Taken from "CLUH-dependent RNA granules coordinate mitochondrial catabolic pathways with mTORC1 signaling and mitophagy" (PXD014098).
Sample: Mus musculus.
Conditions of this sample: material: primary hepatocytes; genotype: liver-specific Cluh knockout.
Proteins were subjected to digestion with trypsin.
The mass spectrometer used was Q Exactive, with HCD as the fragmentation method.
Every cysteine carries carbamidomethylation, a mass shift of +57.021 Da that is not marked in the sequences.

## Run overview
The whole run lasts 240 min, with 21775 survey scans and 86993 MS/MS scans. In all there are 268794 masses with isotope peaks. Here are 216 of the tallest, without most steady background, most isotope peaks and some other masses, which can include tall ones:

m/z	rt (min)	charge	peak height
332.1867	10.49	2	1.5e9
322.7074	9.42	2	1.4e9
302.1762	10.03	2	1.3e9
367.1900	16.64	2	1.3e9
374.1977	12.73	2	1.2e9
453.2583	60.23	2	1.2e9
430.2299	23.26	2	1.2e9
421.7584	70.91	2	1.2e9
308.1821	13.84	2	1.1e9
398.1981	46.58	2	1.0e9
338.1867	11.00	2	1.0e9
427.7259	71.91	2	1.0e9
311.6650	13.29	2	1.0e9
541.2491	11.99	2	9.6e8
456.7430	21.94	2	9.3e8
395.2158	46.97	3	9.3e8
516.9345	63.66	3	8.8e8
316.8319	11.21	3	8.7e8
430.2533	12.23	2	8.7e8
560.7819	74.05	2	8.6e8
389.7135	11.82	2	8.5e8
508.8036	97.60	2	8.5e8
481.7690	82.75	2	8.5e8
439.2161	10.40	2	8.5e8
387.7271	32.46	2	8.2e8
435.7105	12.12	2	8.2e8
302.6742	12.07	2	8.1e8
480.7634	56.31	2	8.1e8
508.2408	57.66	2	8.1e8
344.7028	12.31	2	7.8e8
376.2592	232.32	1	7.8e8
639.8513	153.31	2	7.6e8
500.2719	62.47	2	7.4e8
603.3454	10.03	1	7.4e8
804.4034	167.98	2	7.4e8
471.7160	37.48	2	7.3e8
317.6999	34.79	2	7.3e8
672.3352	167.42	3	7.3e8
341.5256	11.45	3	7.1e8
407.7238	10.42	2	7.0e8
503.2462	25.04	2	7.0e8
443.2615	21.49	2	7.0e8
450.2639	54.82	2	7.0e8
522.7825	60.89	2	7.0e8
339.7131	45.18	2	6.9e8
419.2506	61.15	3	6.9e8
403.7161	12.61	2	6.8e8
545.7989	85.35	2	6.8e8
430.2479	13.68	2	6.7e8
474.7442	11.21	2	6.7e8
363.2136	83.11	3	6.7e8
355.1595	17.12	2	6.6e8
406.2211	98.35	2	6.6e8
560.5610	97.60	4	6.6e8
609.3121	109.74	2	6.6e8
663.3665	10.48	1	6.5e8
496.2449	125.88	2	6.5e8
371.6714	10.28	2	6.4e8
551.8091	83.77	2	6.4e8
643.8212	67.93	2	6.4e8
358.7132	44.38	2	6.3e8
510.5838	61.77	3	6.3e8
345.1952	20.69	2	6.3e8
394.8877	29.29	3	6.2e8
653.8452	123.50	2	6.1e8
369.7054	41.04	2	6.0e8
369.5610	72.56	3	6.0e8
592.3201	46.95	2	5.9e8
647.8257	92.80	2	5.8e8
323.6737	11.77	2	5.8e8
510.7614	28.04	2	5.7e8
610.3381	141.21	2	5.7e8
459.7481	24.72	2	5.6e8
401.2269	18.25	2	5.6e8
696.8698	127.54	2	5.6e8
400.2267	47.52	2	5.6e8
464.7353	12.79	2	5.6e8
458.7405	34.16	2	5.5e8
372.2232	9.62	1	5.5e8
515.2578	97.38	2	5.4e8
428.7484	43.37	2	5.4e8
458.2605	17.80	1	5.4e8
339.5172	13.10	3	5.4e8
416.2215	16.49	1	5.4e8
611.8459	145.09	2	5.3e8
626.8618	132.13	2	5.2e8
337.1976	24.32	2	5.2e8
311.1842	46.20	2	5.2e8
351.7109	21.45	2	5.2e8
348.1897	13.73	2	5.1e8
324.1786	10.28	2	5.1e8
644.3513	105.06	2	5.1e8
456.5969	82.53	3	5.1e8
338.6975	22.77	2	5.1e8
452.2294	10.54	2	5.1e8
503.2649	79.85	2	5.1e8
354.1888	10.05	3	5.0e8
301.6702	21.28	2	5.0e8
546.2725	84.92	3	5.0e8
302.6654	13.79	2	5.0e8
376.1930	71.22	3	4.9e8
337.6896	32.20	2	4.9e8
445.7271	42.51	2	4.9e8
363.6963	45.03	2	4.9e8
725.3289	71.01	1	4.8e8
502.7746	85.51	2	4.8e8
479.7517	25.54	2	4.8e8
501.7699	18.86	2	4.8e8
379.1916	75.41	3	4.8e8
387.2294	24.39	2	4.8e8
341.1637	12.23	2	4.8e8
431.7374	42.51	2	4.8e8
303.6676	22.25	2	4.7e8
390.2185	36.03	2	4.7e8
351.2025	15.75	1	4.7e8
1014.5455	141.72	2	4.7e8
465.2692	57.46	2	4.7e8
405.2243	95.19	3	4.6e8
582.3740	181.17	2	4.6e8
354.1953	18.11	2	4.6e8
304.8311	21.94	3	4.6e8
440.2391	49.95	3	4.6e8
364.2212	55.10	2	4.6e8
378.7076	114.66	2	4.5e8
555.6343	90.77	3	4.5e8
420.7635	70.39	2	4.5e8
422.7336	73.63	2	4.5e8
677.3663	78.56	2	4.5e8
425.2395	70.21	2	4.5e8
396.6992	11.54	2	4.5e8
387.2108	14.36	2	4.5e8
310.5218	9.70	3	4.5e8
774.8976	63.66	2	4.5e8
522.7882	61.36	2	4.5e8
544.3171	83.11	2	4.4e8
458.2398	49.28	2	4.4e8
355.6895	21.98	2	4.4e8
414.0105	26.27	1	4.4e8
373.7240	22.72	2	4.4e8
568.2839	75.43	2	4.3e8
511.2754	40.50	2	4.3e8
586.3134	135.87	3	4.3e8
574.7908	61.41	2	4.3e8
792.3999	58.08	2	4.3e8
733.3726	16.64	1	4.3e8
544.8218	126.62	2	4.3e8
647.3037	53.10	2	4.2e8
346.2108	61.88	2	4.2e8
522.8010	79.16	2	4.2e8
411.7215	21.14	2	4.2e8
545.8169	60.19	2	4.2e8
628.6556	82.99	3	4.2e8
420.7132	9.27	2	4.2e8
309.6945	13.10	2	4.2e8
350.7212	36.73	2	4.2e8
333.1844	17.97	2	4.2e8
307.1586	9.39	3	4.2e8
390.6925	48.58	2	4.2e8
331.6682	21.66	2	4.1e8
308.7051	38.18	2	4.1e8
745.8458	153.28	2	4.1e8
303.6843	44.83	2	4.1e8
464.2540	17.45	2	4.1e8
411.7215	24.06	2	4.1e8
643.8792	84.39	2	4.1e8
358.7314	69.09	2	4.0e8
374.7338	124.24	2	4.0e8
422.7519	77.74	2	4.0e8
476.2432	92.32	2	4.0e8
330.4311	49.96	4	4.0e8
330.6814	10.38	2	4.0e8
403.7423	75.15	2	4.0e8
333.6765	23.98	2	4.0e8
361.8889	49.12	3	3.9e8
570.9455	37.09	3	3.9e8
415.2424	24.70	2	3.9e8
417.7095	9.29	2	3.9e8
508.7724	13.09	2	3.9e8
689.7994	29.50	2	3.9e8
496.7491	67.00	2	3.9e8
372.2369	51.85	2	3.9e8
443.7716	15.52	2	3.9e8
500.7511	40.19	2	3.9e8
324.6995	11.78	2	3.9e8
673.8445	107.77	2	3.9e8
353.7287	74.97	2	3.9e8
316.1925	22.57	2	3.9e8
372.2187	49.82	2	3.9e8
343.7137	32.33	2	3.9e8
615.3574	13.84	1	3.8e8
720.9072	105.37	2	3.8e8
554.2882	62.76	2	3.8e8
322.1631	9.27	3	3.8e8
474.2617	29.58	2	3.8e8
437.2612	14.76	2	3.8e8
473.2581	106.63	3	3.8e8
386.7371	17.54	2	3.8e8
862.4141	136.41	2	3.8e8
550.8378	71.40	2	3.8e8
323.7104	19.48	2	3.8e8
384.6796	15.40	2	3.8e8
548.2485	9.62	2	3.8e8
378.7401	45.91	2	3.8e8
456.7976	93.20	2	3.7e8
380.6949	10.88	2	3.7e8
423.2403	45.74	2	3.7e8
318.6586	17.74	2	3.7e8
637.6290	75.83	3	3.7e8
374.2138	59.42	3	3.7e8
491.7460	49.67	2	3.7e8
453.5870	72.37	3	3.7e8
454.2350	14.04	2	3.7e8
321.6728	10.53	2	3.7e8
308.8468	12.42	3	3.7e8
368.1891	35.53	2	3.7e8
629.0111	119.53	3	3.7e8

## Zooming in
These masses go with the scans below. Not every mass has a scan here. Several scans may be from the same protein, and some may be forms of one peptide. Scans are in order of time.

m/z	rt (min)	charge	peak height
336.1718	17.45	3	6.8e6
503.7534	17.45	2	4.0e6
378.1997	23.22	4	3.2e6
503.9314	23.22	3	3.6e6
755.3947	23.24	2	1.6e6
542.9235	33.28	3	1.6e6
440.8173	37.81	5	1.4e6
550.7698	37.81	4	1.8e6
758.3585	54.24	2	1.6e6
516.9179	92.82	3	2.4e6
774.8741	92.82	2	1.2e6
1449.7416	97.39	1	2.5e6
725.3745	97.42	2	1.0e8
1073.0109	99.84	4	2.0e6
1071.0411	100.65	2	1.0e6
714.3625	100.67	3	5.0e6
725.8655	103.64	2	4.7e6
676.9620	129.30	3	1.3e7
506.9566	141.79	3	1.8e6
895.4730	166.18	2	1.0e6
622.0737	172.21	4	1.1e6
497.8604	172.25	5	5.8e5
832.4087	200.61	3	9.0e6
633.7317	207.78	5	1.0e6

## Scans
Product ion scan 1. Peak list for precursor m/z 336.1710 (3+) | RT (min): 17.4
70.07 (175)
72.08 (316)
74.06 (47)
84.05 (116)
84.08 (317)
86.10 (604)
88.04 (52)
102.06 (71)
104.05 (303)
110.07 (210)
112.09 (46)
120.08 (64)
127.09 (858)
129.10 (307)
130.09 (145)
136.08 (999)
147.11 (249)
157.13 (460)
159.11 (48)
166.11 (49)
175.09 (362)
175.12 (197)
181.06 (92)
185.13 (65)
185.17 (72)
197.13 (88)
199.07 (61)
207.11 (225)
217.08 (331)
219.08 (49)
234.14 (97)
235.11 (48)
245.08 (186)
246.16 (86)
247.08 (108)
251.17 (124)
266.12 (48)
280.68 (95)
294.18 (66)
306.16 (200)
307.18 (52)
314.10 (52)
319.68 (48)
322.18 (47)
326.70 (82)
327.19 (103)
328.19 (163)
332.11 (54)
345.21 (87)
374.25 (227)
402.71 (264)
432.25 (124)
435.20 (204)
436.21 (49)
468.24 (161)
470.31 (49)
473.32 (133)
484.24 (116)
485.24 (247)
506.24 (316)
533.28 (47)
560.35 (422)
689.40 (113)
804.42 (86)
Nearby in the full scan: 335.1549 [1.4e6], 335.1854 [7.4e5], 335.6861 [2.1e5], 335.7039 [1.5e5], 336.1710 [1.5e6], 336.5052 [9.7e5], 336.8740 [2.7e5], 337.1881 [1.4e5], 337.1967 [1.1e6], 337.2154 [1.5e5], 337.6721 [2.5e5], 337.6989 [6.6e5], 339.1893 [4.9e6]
Possible sequences:
1) AMDESVARK - very high
Fragment matches: imm(V) 72.08 | y1++ 74.06 | imm(E-H2O) 84.05 | imm(K-NH3) 84.08 | imm(D) 88.04 | imm(E) 102.06 | imm(M) 104.05 | imm(R-NH3) 112.09 | y1-H2O 129.10 | y1-NH3 130.09 | y1 147.11 | a2 175.09 | y5++ 280.68 | internal DES-H2O 314.10 | internal DES 332.11 | y3 374.25 | y7++ 402.71 | y8++ 468.24 | y4 473.32 | y5 560.35 | y6 689.40 | y7 804.42

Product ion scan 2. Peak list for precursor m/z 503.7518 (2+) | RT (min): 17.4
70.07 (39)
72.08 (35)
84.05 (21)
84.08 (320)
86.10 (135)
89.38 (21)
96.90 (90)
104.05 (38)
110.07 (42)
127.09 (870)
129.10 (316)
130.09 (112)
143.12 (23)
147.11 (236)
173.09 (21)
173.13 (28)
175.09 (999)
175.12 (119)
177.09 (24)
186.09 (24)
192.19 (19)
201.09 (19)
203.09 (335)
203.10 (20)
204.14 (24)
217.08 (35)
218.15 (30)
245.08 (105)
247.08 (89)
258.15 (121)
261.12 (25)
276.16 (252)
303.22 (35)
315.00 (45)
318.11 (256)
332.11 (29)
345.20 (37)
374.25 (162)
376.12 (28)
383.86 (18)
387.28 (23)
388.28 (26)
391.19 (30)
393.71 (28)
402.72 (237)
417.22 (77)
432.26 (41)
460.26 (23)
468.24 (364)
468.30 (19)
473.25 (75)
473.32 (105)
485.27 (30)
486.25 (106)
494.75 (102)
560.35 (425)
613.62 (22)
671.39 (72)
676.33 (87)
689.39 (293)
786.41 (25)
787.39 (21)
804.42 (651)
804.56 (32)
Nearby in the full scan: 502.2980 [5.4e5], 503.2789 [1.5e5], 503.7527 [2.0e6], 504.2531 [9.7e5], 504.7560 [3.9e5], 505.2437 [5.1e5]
The same neutral mass as scan 1, in a different charge state and at about the same time. Recurring here: scan 1's y1, y3, y4, y5, y6, y7, y7++ and y8++.
Possible sequences:
1) AMDESVARK - very high
Fragment matches: imm(V) 72.08 | imm(E-H2O) 84.05 | imm(K-NH3) 84.08 | imm(M) 104.05 | y1-H2O 129.10 | y1-NH3 130.09 | y1 147.11 | a2 175.09 | b2 203.09 | internal ES 217.08 | internal DE 245.08 | internal MD 247.08 | internal SVA 258.15 | y2 303.22 | b3 318.11 | internal DES 332.11 | y6++ 345.20 | y3 374.25 | internal MDE 376.12 | y7-H2O++ 393.71 | y7++ 402.72 | y8++ 468.24 | y4 473.32 | precursor-H2O++ 494.75 | y5 560.35 | y6-H2O 671.39 | y6 689.39 | y7-H2O 786.41 | y7-NH3 787.39 | y7 804.42

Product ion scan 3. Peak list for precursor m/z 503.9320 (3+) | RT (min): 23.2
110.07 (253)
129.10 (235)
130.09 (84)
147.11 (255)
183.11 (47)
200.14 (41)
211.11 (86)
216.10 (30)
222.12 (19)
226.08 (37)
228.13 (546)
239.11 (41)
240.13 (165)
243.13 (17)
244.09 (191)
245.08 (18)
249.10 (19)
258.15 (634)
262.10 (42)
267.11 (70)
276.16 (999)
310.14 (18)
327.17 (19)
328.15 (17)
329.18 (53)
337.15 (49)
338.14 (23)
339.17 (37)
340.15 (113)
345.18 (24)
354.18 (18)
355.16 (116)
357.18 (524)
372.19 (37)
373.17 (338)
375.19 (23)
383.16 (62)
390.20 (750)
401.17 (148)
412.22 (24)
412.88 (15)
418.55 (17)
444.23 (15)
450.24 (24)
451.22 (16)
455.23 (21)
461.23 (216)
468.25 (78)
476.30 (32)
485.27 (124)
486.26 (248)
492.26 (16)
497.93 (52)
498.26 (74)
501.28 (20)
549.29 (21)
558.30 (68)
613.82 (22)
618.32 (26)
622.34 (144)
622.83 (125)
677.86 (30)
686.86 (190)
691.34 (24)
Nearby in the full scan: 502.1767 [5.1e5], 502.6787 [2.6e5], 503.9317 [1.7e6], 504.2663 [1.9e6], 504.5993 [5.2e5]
Possible sequences:
1) HELENLRARDEK - very high
Fragment matches: imm(H) 110.07 | y1-H2O 129.10 | y1-NH3 130.09 | y1 147.11 | internal NL-CO 200.14 | internal EN-CO 216.10 | internal EN-H2O 226.08 | internal NL 228.13 | a2 239.11 | internal EL 243.13 | internal EN 244.09 | internal DE 245.08 | b2-H2O 249.10 | y2-H2O 258.15 | b2 267.11 | y2 276.16 | internal LEN-H2O 339.17 | internal LEN 357.18 | y3-H2O 373.17 | precursor-H2O+++ 497.93 | precursor-NH3+++ 498.26 | y8++ 501.28 | y5 618.32 | y10++ 622.34 | y11-H2O++ 677.86 | y11++ 686.86

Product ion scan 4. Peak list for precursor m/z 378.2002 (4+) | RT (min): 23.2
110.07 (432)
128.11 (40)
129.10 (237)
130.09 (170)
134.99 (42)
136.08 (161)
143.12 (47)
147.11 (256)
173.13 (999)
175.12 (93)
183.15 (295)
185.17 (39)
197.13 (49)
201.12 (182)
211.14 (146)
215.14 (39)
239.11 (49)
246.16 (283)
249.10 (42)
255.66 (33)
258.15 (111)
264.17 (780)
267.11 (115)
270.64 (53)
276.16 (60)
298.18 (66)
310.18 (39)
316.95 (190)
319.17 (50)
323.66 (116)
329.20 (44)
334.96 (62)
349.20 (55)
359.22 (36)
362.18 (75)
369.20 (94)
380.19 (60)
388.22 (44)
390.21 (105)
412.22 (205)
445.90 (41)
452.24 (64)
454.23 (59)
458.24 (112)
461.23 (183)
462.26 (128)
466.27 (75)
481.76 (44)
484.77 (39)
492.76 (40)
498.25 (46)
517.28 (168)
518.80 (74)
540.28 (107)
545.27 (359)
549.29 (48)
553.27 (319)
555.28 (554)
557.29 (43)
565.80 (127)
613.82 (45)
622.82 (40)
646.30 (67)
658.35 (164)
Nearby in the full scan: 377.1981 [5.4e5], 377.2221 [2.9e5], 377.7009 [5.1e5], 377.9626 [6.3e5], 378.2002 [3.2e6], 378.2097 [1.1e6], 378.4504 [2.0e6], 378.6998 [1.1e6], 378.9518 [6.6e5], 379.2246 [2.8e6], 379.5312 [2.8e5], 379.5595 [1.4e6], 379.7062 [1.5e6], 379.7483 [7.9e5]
Same neutral mass as scan 3, in a different charge state and at about the same time. The peaks in common include scan 3's b2, y1 and y2.
Possible sequences:
1) HELENLRARDEK - high
Fragment matches: imm(H) 110.07 | y1-H2O 129.10 | y1-NH3 130.09 | y1 147.11 | a2 239.11 | b2-H2O 249.10 | y2-H2O 258.15 | b2 267.11 | y2 276.16 | b3-H2O 362.18 | b3 380.19 | b10+++ 412.22 | y8-NH3++ 492.76 | y9-NH3++ 557.29 | y9++ 565.80

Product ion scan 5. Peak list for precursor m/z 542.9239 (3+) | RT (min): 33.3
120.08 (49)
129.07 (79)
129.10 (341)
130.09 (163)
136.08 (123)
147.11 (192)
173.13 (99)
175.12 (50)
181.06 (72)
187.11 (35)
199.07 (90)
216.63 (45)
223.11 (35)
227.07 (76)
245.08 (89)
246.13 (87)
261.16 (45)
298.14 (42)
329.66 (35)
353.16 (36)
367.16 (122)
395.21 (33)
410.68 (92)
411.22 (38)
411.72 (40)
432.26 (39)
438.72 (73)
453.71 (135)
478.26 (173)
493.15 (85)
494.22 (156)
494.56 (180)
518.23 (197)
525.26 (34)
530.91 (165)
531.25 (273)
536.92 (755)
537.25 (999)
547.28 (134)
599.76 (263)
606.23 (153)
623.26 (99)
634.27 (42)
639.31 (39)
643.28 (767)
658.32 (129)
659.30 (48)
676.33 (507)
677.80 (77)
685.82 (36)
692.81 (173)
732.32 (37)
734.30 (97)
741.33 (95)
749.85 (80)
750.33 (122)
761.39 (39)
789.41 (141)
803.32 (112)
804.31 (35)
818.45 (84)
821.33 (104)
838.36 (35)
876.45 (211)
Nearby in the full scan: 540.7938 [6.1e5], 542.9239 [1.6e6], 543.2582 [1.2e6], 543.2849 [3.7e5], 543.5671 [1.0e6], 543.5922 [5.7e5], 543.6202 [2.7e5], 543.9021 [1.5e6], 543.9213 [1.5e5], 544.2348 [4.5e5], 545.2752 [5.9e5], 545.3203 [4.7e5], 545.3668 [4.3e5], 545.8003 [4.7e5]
Possible sequences: no peptide assigned

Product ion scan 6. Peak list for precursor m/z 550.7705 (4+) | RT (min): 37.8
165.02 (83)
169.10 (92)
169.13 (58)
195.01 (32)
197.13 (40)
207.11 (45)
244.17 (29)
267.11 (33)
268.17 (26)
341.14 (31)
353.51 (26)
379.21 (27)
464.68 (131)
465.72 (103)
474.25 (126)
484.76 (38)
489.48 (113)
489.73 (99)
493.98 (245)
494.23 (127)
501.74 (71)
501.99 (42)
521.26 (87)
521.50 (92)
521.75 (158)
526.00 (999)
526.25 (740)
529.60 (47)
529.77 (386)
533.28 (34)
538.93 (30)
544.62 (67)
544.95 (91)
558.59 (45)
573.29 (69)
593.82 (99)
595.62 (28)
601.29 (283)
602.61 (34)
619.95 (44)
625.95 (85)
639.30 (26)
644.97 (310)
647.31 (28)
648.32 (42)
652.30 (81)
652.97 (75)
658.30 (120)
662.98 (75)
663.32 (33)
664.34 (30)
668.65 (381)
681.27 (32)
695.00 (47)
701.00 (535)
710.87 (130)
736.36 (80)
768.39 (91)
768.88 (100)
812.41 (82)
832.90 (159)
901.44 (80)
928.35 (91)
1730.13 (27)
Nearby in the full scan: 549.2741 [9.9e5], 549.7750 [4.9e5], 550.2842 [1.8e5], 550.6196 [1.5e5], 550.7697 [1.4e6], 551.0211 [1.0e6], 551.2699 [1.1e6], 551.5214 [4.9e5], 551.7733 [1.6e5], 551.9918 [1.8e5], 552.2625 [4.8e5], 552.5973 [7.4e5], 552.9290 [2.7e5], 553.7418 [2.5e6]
Possible sequences:
1) VPAMHEDSFKPSGNRERDK - very high
Fragment matches: a2 169.13 | b2 197.13 | b3 268.17 | y9+++ 353.51 | y12+++ 474.25 | y17++++ 501.74 | y17++++ M+1 501.99 | y9-NH3++ 521.26 | y18++++ 526.00 | y18++++ M+1 526.25 | y9++ 529.77 | y10++ 593.82 | y15+++ 601.29 | y16+++ 644.97 | b6-H2O 647.31 | y17+++ 668.65 | y18+++ 701.00 | y12++ 710.87 | y13++ 768.39 | y14++ 832.90 | y15++ 901.44

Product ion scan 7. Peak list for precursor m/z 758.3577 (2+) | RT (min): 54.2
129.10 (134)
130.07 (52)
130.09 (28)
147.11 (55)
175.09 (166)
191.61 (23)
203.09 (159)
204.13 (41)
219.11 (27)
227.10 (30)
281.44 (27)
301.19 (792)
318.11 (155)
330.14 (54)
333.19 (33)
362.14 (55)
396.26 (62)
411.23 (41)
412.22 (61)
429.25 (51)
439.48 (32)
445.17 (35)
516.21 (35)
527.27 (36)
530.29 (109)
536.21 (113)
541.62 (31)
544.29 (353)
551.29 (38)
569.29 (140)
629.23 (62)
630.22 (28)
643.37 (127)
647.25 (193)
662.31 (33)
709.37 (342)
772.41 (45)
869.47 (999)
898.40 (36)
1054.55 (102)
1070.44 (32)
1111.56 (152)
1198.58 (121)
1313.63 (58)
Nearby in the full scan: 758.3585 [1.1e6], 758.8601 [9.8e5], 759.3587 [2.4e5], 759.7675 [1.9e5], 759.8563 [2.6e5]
Possible sequences:
1) MADSGGQPQ(+0.98)LTQPGK - very high
Fragment matches: y1-H2O 129.10 | y1-NH3 130.09 | y1 147.11 | a2 175.09 | b2 203.09 | y2 204.13 | internal PQ(+0.98) 227.10 | y3 301.19 | b3 318.11 | internal SGGQ 330.14 | y4-H2O 411.23 | y4-NH3 412.22 | y4 429.25 | y5 530.29 | internal PQ(+0.98)LTQ 569.29 | b7-H2O 629.23 | b7-NH3 630.22 | y6 643.37 | b7 647.25 | y7 772.41 | y8 869.47 | y10 1054.55 | b11-NH3 1070.44 | y11 1111.56 | y12 1198.58 | y13 1313.63

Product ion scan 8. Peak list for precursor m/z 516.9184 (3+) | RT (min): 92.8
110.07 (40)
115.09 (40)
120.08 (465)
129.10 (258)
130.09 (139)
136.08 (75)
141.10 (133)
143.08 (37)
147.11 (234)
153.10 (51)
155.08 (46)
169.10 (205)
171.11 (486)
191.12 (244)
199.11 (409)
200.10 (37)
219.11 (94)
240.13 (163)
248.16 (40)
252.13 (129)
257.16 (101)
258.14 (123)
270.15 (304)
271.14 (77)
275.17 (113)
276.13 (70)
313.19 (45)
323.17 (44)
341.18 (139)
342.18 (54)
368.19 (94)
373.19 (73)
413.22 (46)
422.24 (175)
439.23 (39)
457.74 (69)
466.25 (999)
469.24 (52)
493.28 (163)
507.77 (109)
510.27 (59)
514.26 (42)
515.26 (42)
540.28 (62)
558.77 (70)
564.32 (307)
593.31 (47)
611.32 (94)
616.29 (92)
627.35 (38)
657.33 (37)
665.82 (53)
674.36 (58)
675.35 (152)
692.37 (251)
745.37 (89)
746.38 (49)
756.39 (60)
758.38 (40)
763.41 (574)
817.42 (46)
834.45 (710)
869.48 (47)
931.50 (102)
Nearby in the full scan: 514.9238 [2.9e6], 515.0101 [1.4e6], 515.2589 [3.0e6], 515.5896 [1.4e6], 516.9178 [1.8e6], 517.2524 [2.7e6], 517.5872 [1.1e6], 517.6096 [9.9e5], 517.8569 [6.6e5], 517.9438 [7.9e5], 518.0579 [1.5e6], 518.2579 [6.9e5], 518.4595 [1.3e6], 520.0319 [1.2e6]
Possible sequences:
1) AFVDSCLQ(+0.98)LHETK - very high
Fragment matches: imm(H) 110.07 | imm(F) 120.08 | y1-H2O 129.10 | y1-NH3 130.09 | y1 147.11 | a2 191.12 | b2 219.11 | y2 248.16 | y4 514.26 | y8++ 515.26 | y9++ 558.77 | y10++ 616.29 | y5 627.35 | y11++ 665.82 | y6 756.39 | y7 869.48

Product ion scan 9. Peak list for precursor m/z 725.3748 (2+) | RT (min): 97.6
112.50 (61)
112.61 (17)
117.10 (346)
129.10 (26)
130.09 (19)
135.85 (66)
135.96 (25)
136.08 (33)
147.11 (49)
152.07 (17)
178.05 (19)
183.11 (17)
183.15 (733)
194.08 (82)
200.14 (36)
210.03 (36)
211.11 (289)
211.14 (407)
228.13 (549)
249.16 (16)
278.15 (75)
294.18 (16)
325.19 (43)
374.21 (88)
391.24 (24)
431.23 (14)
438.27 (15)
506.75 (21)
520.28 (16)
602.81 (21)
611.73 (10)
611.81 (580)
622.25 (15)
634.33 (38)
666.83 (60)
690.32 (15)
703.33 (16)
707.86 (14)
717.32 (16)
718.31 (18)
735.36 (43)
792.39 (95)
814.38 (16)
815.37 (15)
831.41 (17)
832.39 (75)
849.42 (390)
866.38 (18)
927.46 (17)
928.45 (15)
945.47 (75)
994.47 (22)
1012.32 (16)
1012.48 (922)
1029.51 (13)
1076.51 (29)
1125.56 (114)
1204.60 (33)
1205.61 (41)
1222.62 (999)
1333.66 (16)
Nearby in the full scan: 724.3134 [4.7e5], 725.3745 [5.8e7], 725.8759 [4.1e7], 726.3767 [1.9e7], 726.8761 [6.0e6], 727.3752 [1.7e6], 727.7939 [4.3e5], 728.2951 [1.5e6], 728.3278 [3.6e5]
Possible sequences:
1) VQPIYGGTNEIMK - very high
Fragment matches: y1-H2O 129.10 | y1-NH3 130.09 | imm(Y) 136.08 | y1 147.11 | internal PI-CO 183.15 | a2 200.14 | b2-NH3 211.11 | internal PI 211.14 | b2 228.13 | y2 278.15 | b3 325.19 | y3-NH3 374.21 | y3 391.24 | internal PIYG 431.23 | b4 438.27 | y9++ 506.75 | y4 520.28 | y11-H2O++ 602.81 | y11++ 611.81 | y5 634.33 | y12-H2O++ 666.83 | y7 792.39 | y8-H2O 831.41 | y8-NH3 832.39 | y8 849.42 | y9-H2O 994.47 | y9 1012.48 | y10 1125.56 | y11-H2O 1204.60 | y11-H2O M+1 1205.61 | y11 1222.62 | y12-NH3 1333.66

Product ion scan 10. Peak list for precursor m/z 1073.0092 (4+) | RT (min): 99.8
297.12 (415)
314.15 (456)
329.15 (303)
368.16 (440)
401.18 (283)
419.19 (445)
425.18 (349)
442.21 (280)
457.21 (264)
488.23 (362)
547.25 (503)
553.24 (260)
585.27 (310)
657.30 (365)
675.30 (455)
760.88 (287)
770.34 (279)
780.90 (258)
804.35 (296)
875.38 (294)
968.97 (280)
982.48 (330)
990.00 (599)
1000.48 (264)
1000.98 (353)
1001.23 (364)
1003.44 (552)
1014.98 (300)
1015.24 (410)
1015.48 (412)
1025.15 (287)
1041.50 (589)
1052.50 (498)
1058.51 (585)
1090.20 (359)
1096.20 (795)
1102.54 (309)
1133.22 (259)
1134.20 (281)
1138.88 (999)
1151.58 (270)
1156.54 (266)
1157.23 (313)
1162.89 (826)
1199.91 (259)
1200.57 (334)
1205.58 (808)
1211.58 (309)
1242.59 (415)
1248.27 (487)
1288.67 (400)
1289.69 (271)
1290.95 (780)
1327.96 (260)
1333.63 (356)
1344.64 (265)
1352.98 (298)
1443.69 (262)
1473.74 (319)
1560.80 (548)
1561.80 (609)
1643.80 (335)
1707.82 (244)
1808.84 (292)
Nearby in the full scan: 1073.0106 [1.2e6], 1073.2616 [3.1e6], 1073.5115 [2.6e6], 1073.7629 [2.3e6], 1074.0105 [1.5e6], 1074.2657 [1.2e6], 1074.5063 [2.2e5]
Possible sequences:
1) STGELLTTSRLEGQSPPHSPPKGPEEDDETIQAEQQQGQS - high
Fragment matches: internal QQG 314.15 | internal QAE 329.15 | y4-H2O 401.18 | y4 419.19 | internal QQQG 442.21 | internal QAEQ 457.21 | b5 488.23 | y5 547.25 | y6-H2O 657.30 | y6 675.30 | b15++ 780.90 | y7 804.35 | y8 875.38 | b19++ 990.00 | y9 1003.44 | b30+++ 1058.51 | b31+++ 1096.20 | b32+++ 1138.88 | b34+++ 1205.58 | b35+++ 1248.27 | b12 1288.67 | b36+++ 1290.95 | b37+++ 1333.63 | b14 1473.74 | b15 1560.80 | b15 M+1 1561.80 | b31++ 1643.80 | b32++ 1707.82

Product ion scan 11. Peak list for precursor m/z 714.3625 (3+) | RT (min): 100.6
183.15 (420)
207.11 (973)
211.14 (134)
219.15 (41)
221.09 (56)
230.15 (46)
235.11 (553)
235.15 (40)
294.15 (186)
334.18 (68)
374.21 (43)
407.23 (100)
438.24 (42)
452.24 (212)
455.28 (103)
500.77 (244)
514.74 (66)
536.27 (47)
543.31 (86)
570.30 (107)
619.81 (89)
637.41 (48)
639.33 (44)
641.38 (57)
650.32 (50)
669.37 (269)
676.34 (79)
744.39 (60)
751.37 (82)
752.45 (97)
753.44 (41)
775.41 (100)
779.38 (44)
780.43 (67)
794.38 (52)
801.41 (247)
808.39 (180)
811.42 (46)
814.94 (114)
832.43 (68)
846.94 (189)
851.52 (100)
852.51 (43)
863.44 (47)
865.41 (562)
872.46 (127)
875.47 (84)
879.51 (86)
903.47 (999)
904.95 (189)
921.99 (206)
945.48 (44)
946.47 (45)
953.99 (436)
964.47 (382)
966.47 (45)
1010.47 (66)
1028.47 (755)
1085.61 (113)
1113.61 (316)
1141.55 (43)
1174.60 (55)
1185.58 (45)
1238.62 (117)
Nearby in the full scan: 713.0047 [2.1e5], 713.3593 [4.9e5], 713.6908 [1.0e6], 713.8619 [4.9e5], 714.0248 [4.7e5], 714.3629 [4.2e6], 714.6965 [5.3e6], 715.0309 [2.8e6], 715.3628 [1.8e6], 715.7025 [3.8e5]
Possible sequences:
1) AYVDARVQPIYGGTNEIM(+15.99)K - very high
Fragment matches: internal PI-CO 183.15 | a2 207.11 | internal PI 211.14 | internal YG 221.09 | y2-CH4SO 230.15 | b2 235.11 | y2 294.15 | b3 334.18 | internal PIY 374.21 | y3 407.23 | b8++ 452.24 | internal ARVQ 455.28 | b9++ 500.77 | y9++ 514.74 | y4 536.27 | y11++ 619.81 | y5 650.32 | b6 676.34 | y7-CH4SO 744.39 | y6 751.37 | b7 775.41 | y8-CH4SO 801.41 | y7 808.39 | y14++ 811.42 | y15-CH4SO++ 814.94 | y15++ 846.94 | y8 865.41 | a8 875.47 | b8 903.47 | y17-CH4SO++ 921.99 | y17-NH3++ 945.48 | y17++ 953.99 | y9-CH4SO 964.47 | y9-H2O 1010.47 | y9 1028.47 | a10 1085.61 | b10 1113.61 | y10 1141.55 | y11 1238.62

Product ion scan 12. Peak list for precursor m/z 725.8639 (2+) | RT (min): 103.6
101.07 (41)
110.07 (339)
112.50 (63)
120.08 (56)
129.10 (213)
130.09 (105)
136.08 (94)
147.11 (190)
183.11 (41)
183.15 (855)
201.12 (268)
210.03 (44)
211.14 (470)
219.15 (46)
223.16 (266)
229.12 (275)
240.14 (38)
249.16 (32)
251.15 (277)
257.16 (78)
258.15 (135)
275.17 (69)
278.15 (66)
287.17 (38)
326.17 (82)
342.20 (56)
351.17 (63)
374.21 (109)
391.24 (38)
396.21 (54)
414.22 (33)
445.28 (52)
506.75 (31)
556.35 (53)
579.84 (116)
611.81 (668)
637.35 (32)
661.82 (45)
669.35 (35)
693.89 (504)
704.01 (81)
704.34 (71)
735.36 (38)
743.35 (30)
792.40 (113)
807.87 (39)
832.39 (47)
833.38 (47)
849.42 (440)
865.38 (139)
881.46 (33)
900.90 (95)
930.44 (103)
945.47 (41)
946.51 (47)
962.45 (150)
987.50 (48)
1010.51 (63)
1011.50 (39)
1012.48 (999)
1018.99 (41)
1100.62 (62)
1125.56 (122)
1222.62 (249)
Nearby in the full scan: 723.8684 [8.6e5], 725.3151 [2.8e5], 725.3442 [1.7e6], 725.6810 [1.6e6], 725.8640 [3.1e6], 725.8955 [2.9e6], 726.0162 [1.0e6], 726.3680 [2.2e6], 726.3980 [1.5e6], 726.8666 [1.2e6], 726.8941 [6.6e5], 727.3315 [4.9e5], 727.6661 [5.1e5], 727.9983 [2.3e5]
Compared with scan 9, the neutral mass is about 0.98 Da heavier. The peaks in common include that scan's y3, y7, y8, y9, y9++, y10, y11 and y11++. Moved by the same mass: that scan's b2 to 229.12, b3 to 326.17.
Possible sequences:
1) VQ(+0.98)PIYGGTNEIMK - very high
Fragment matches: y1-H2O 129.10 | y1-NH3 130.09 | imm(Y) 136.08 | y1 147.11 | internal PI-CO 183.15 | a2 201.12 | internal PI 211.14 | b2 229.12 | y2 278.15 | b3 326.17 | internal PIY 374.21 | y3 391.24 | y9++ 506.75 | y11++ 611.81 | y7 792.40 | y8-NH3 832.39 | y8 849.42 | y9 1012.48 | y10 1125.56 | y11 1222.62

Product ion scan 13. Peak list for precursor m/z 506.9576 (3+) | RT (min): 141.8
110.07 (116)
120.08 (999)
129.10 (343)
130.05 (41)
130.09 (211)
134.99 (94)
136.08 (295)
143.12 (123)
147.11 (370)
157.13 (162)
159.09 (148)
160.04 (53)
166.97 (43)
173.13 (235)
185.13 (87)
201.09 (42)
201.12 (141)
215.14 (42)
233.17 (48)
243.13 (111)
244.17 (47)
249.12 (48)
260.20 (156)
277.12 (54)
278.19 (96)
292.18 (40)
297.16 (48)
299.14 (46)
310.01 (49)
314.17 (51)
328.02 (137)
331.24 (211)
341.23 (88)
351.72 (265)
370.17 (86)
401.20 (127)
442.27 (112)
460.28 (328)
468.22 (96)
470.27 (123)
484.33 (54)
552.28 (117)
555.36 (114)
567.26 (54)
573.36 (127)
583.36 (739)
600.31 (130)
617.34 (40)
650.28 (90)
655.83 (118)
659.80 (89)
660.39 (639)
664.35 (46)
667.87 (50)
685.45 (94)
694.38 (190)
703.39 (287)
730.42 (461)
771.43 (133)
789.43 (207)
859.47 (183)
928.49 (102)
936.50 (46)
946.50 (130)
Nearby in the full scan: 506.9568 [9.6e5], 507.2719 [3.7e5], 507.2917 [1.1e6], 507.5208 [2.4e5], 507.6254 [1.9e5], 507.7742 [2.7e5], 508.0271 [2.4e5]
Possible sequences:
1) LARLEFESLEALK - very high
Fragment matches: imm(F) 120.08 | y1-H2O 129.10 | y1-NH3 130.09 | y1 147.11 | a2 157.13 | internal SL-CO 173.13 | b2 185.13 | internal EA 201.09 | internal SL 201.12 | internal LE-CO 215.14 | internal LE 243.13 | internal EF-CO 249.12 | y2 260.20 | internal EF 277.12 | b5++ 292.18 | internal LEA 314.17 | y3 331.24 | b3 341.23 | internal SLEA 401.20 | y4-H2O 442.27 | y4 460.28 | internal ARLE 470.27 | a5 555.36 | y5 573.36 | b5 583.36 | y6 660.39 | y11++ 667.87 | y12-H2O++ 694.38 | y12++ 703.39 | b6 730.42 | y7-H2O 771.43 | y7 789.43 | b7 859.47 | b8-H2O 928.49 | y8 936.50 | b8 946.50

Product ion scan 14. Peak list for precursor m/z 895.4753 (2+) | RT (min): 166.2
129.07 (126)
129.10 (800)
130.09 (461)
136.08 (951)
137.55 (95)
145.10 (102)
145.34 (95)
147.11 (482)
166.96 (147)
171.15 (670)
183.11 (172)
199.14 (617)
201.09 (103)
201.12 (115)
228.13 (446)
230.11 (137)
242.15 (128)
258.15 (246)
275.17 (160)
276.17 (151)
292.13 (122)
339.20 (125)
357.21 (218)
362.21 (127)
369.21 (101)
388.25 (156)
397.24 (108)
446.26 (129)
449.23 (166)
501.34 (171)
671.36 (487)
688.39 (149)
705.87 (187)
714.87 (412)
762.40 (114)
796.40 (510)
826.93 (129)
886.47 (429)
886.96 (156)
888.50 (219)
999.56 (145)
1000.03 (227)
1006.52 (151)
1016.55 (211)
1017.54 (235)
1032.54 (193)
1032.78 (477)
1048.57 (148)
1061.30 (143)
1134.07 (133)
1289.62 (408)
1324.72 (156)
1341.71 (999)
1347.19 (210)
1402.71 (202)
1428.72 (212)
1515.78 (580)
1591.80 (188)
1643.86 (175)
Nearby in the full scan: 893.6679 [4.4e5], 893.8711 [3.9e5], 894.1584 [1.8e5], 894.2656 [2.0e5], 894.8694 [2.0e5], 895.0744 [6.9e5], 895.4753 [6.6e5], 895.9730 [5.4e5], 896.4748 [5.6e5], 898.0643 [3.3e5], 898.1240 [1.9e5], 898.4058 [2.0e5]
Possible sequences: unidentified

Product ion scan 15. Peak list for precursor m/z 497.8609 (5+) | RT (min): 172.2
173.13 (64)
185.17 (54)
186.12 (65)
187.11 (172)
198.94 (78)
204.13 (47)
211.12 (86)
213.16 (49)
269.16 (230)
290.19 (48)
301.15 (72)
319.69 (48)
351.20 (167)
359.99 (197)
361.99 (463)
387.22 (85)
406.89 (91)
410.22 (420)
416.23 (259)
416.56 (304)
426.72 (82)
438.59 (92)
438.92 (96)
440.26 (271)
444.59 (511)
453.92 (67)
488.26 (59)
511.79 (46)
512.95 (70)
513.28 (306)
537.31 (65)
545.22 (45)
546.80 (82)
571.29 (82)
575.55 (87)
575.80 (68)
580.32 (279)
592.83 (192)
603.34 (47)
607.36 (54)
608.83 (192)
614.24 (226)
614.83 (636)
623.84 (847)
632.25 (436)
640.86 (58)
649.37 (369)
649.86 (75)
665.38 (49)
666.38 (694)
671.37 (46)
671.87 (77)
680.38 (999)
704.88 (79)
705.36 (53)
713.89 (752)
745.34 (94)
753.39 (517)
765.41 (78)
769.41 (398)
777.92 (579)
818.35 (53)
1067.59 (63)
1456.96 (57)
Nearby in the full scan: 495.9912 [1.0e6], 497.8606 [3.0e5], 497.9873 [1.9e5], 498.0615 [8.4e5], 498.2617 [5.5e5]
Possible sequences:
1) SVDGKEDSIQELLRVAQEHFGK - high
Fragment matches: y2-H2O 186.12 | b2 187.11 | y2 204.13 | internal DGK 301.15 | y3 351.20 | y4 488.26 | y10++ 592.83 | y11-NH3++ 640.86 | y11++ 649.37 | y12++ 713.89 | y13-NH3++ 769.41 | y13++ 777.92 | b8 818.35

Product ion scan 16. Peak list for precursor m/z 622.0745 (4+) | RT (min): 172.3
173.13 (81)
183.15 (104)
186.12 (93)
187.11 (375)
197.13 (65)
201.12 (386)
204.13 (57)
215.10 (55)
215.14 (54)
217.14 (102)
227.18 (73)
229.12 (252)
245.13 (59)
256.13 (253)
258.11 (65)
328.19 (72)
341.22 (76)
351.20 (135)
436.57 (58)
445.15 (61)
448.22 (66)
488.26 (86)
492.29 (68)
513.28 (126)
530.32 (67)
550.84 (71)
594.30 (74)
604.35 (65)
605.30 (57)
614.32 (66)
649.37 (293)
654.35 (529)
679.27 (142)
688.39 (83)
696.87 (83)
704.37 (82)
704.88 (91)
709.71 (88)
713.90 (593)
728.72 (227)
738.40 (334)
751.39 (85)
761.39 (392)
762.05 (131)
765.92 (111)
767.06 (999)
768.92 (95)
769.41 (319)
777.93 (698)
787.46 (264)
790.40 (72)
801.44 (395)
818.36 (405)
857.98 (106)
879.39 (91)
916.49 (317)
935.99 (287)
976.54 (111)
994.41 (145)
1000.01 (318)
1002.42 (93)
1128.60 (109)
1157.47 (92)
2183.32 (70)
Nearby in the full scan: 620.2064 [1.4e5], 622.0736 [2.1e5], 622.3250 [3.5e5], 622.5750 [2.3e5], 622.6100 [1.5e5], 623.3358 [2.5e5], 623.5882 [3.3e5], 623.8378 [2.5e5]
The same neutral mass as scan 15, in a different charge state and at about the same time. Recurring here: that scan's b2, b8, y2, y3, y4, y11++, y12++ and y13++.
Possible sequences:
1) SVDGKEDSIQELLRVAQEHFGK - very high
Fragment matches: internal SI-CO 173.13 | y2-H2O 186.12 | b2 187.11 | internal SI 201.12 | y2 204.13 | internal VD 215.10 | internal LL 227.18 | internal QE 258.11 | y3 351.20 | y4 488.26 | y11++ 649.37 | y18+++ 709.71 | y12++ 713.90 | y19+++ 728.72 | b20+++ 761.39 | y20+++ 767.06 | y13-H2O++ 768.92 | y13-NH3++ 769.41 | y13++ 777.93 | b8 818.36 | y17++ 1000.01

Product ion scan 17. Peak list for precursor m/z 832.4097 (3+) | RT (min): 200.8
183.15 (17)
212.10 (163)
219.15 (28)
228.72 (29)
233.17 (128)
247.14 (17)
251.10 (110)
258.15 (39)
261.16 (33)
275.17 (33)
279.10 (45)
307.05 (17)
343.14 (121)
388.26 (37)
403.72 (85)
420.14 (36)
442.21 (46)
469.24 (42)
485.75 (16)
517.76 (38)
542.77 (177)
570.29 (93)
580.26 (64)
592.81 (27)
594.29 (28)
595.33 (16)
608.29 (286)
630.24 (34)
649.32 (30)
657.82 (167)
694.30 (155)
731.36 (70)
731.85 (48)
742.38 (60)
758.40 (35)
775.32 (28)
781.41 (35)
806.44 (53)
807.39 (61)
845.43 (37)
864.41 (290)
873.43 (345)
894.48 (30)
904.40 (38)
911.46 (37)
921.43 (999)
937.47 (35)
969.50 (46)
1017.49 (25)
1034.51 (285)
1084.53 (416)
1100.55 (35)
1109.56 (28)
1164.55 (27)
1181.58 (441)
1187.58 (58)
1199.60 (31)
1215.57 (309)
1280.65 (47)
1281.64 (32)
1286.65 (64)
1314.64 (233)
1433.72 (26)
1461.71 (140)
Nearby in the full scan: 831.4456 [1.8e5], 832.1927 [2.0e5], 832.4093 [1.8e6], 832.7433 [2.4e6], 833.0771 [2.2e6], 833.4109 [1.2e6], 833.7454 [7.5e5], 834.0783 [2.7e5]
Possible sequences: none found

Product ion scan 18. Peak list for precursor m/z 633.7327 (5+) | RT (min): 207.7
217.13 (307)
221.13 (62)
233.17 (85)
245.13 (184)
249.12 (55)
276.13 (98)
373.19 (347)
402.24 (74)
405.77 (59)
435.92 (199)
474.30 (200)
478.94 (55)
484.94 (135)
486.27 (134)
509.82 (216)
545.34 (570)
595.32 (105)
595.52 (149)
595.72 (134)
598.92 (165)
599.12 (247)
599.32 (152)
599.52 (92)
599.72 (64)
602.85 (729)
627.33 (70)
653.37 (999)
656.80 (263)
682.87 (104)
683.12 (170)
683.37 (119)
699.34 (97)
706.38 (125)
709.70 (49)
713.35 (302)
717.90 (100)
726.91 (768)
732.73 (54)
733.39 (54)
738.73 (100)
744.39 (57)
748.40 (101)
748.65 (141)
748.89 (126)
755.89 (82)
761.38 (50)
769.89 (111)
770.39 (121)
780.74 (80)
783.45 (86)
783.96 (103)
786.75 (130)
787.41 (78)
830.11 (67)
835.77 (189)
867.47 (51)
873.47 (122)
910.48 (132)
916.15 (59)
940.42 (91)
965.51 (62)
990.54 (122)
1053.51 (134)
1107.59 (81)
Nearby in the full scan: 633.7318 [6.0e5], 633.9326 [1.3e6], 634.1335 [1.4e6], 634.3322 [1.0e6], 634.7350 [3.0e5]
Possible sequences:
1) SSPFQLFGSPHGEDLLFTDAAHGLLRVPR - very high
Fragment matches: internal PF-CO 217.13 | internal FT-CO 221.13 | internal PF 245.13 | internal FT 249.12 | internal FQ 276.13 | internal PFQ 373.19 | y11+++ 402.24 | y7++ 405.77 | y12+++ 435.92 | y8++ 474.30 | y13+++ 484.94 | internal PFQL 486.27 | y9++ 509.82 | y10++ 545.34 | y27^5 598.92 | y27^5 M+1 599.12 | y27^5 M+2 599.32 | y27^5 M+3 599.52 | y11++ 602.85 | y12++ 653.37 | y19+++ 706.38 | y13-H2O++ 717.90 | y13++ 726.91 | y20+++ 738.73 | y14++ 783.45 | y14++ M+1 783.96 | y22+++ 786.75 | y23+++ 835.77 | y24+++ 873.47 | y25+++ 916.15 | y18++ 990.54 | y20++ 1107.59

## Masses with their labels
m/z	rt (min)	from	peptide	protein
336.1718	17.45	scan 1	AMDESVARK	Rdh14
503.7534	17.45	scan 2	AMDESVARK	Rdh14
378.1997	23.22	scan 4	HELENLRARDEK	Ano10
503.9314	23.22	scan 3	HELENLRARDEK	Ano10
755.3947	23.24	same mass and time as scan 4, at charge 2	HELENLRARDEK	Ano10
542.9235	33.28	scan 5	unknown	-
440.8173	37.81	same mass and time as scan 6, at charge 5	VPAMHEDSFKPSGNRERDK	Ecsit
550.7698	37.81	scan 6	VPAMHEDSFKPSGNRERDK	Ecsit
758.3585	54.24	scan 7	MADSGGQPQ(+0.98)LTQPGK	Ndrg2
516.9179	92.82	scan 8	AFVDSCLQ(+0.98)LHETK	Acadl
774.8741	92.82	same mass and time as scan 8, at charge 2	AFVDSCLQ(+0.98)LHETK	Acadl
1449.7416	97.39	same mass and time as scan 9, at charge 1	VQPIYGGTNEIMK	Acadl
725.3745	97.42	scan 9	VQPIYGGTNEIMK	Acadl
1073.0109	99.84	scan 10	STGELLTTSRLEGQSPPHSPPKGPEEDDETIQAEQQQGQS	Ecsit
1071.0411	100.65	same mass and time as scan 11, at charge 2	AYVDARVQPIYGGTNEIM(+15.99)K	Acadl
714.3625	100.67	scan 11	AYVDARVQPIYGGTNEIM(+15.99)K	Acadl
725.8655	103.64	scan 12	VQ(+0.98)PIYGGTNEIMK	Acadl
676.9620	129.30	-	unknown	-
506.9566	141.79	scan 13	LARLEFESLEALK	Ano10
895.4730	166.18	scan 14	unknown	-
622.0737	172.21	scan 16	SVDGKEDSIQELLRVAQEHFGK	Inhca
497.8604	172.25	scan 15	SVDGKEDSIQELLRVAQEHFGK	Inhca
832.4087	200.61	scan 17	unknown	-
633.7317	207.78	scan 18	SSPFQLFGSPHGEDLLFTDAAHGLLRVPR	Inhca

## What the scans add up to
- Scans 3, 4 and 13: 2 peptides of Anoctamin-10 (Ano10, Q8BH79). These scans cover residues 130-141 and 624-636 of its 659 residues.
- Scans 6 and 10: 2 peptides of Evolutionarily conserved signaling intermediate in Toll pathway, mitochondrial (Ecsit, A0A0R4J174). These scans cover residues 68-86 and 396-435 of its 435 residues.
- Scans 8, 9, 11 and 12: 3 peptides of Long-chain specific acyl-CoA dehydrogenase, mitochondrial (Acadl, P51174). These scans cover residues 346-358 and 401-419 of its 430 residues.
- Scans 15, 16 and 18: 2 peptides of Inhibitor of carbonic anhydrase (Inhca, Q9DBD0). These scans cover residues 274-295 and 298-326 of its 700 residues.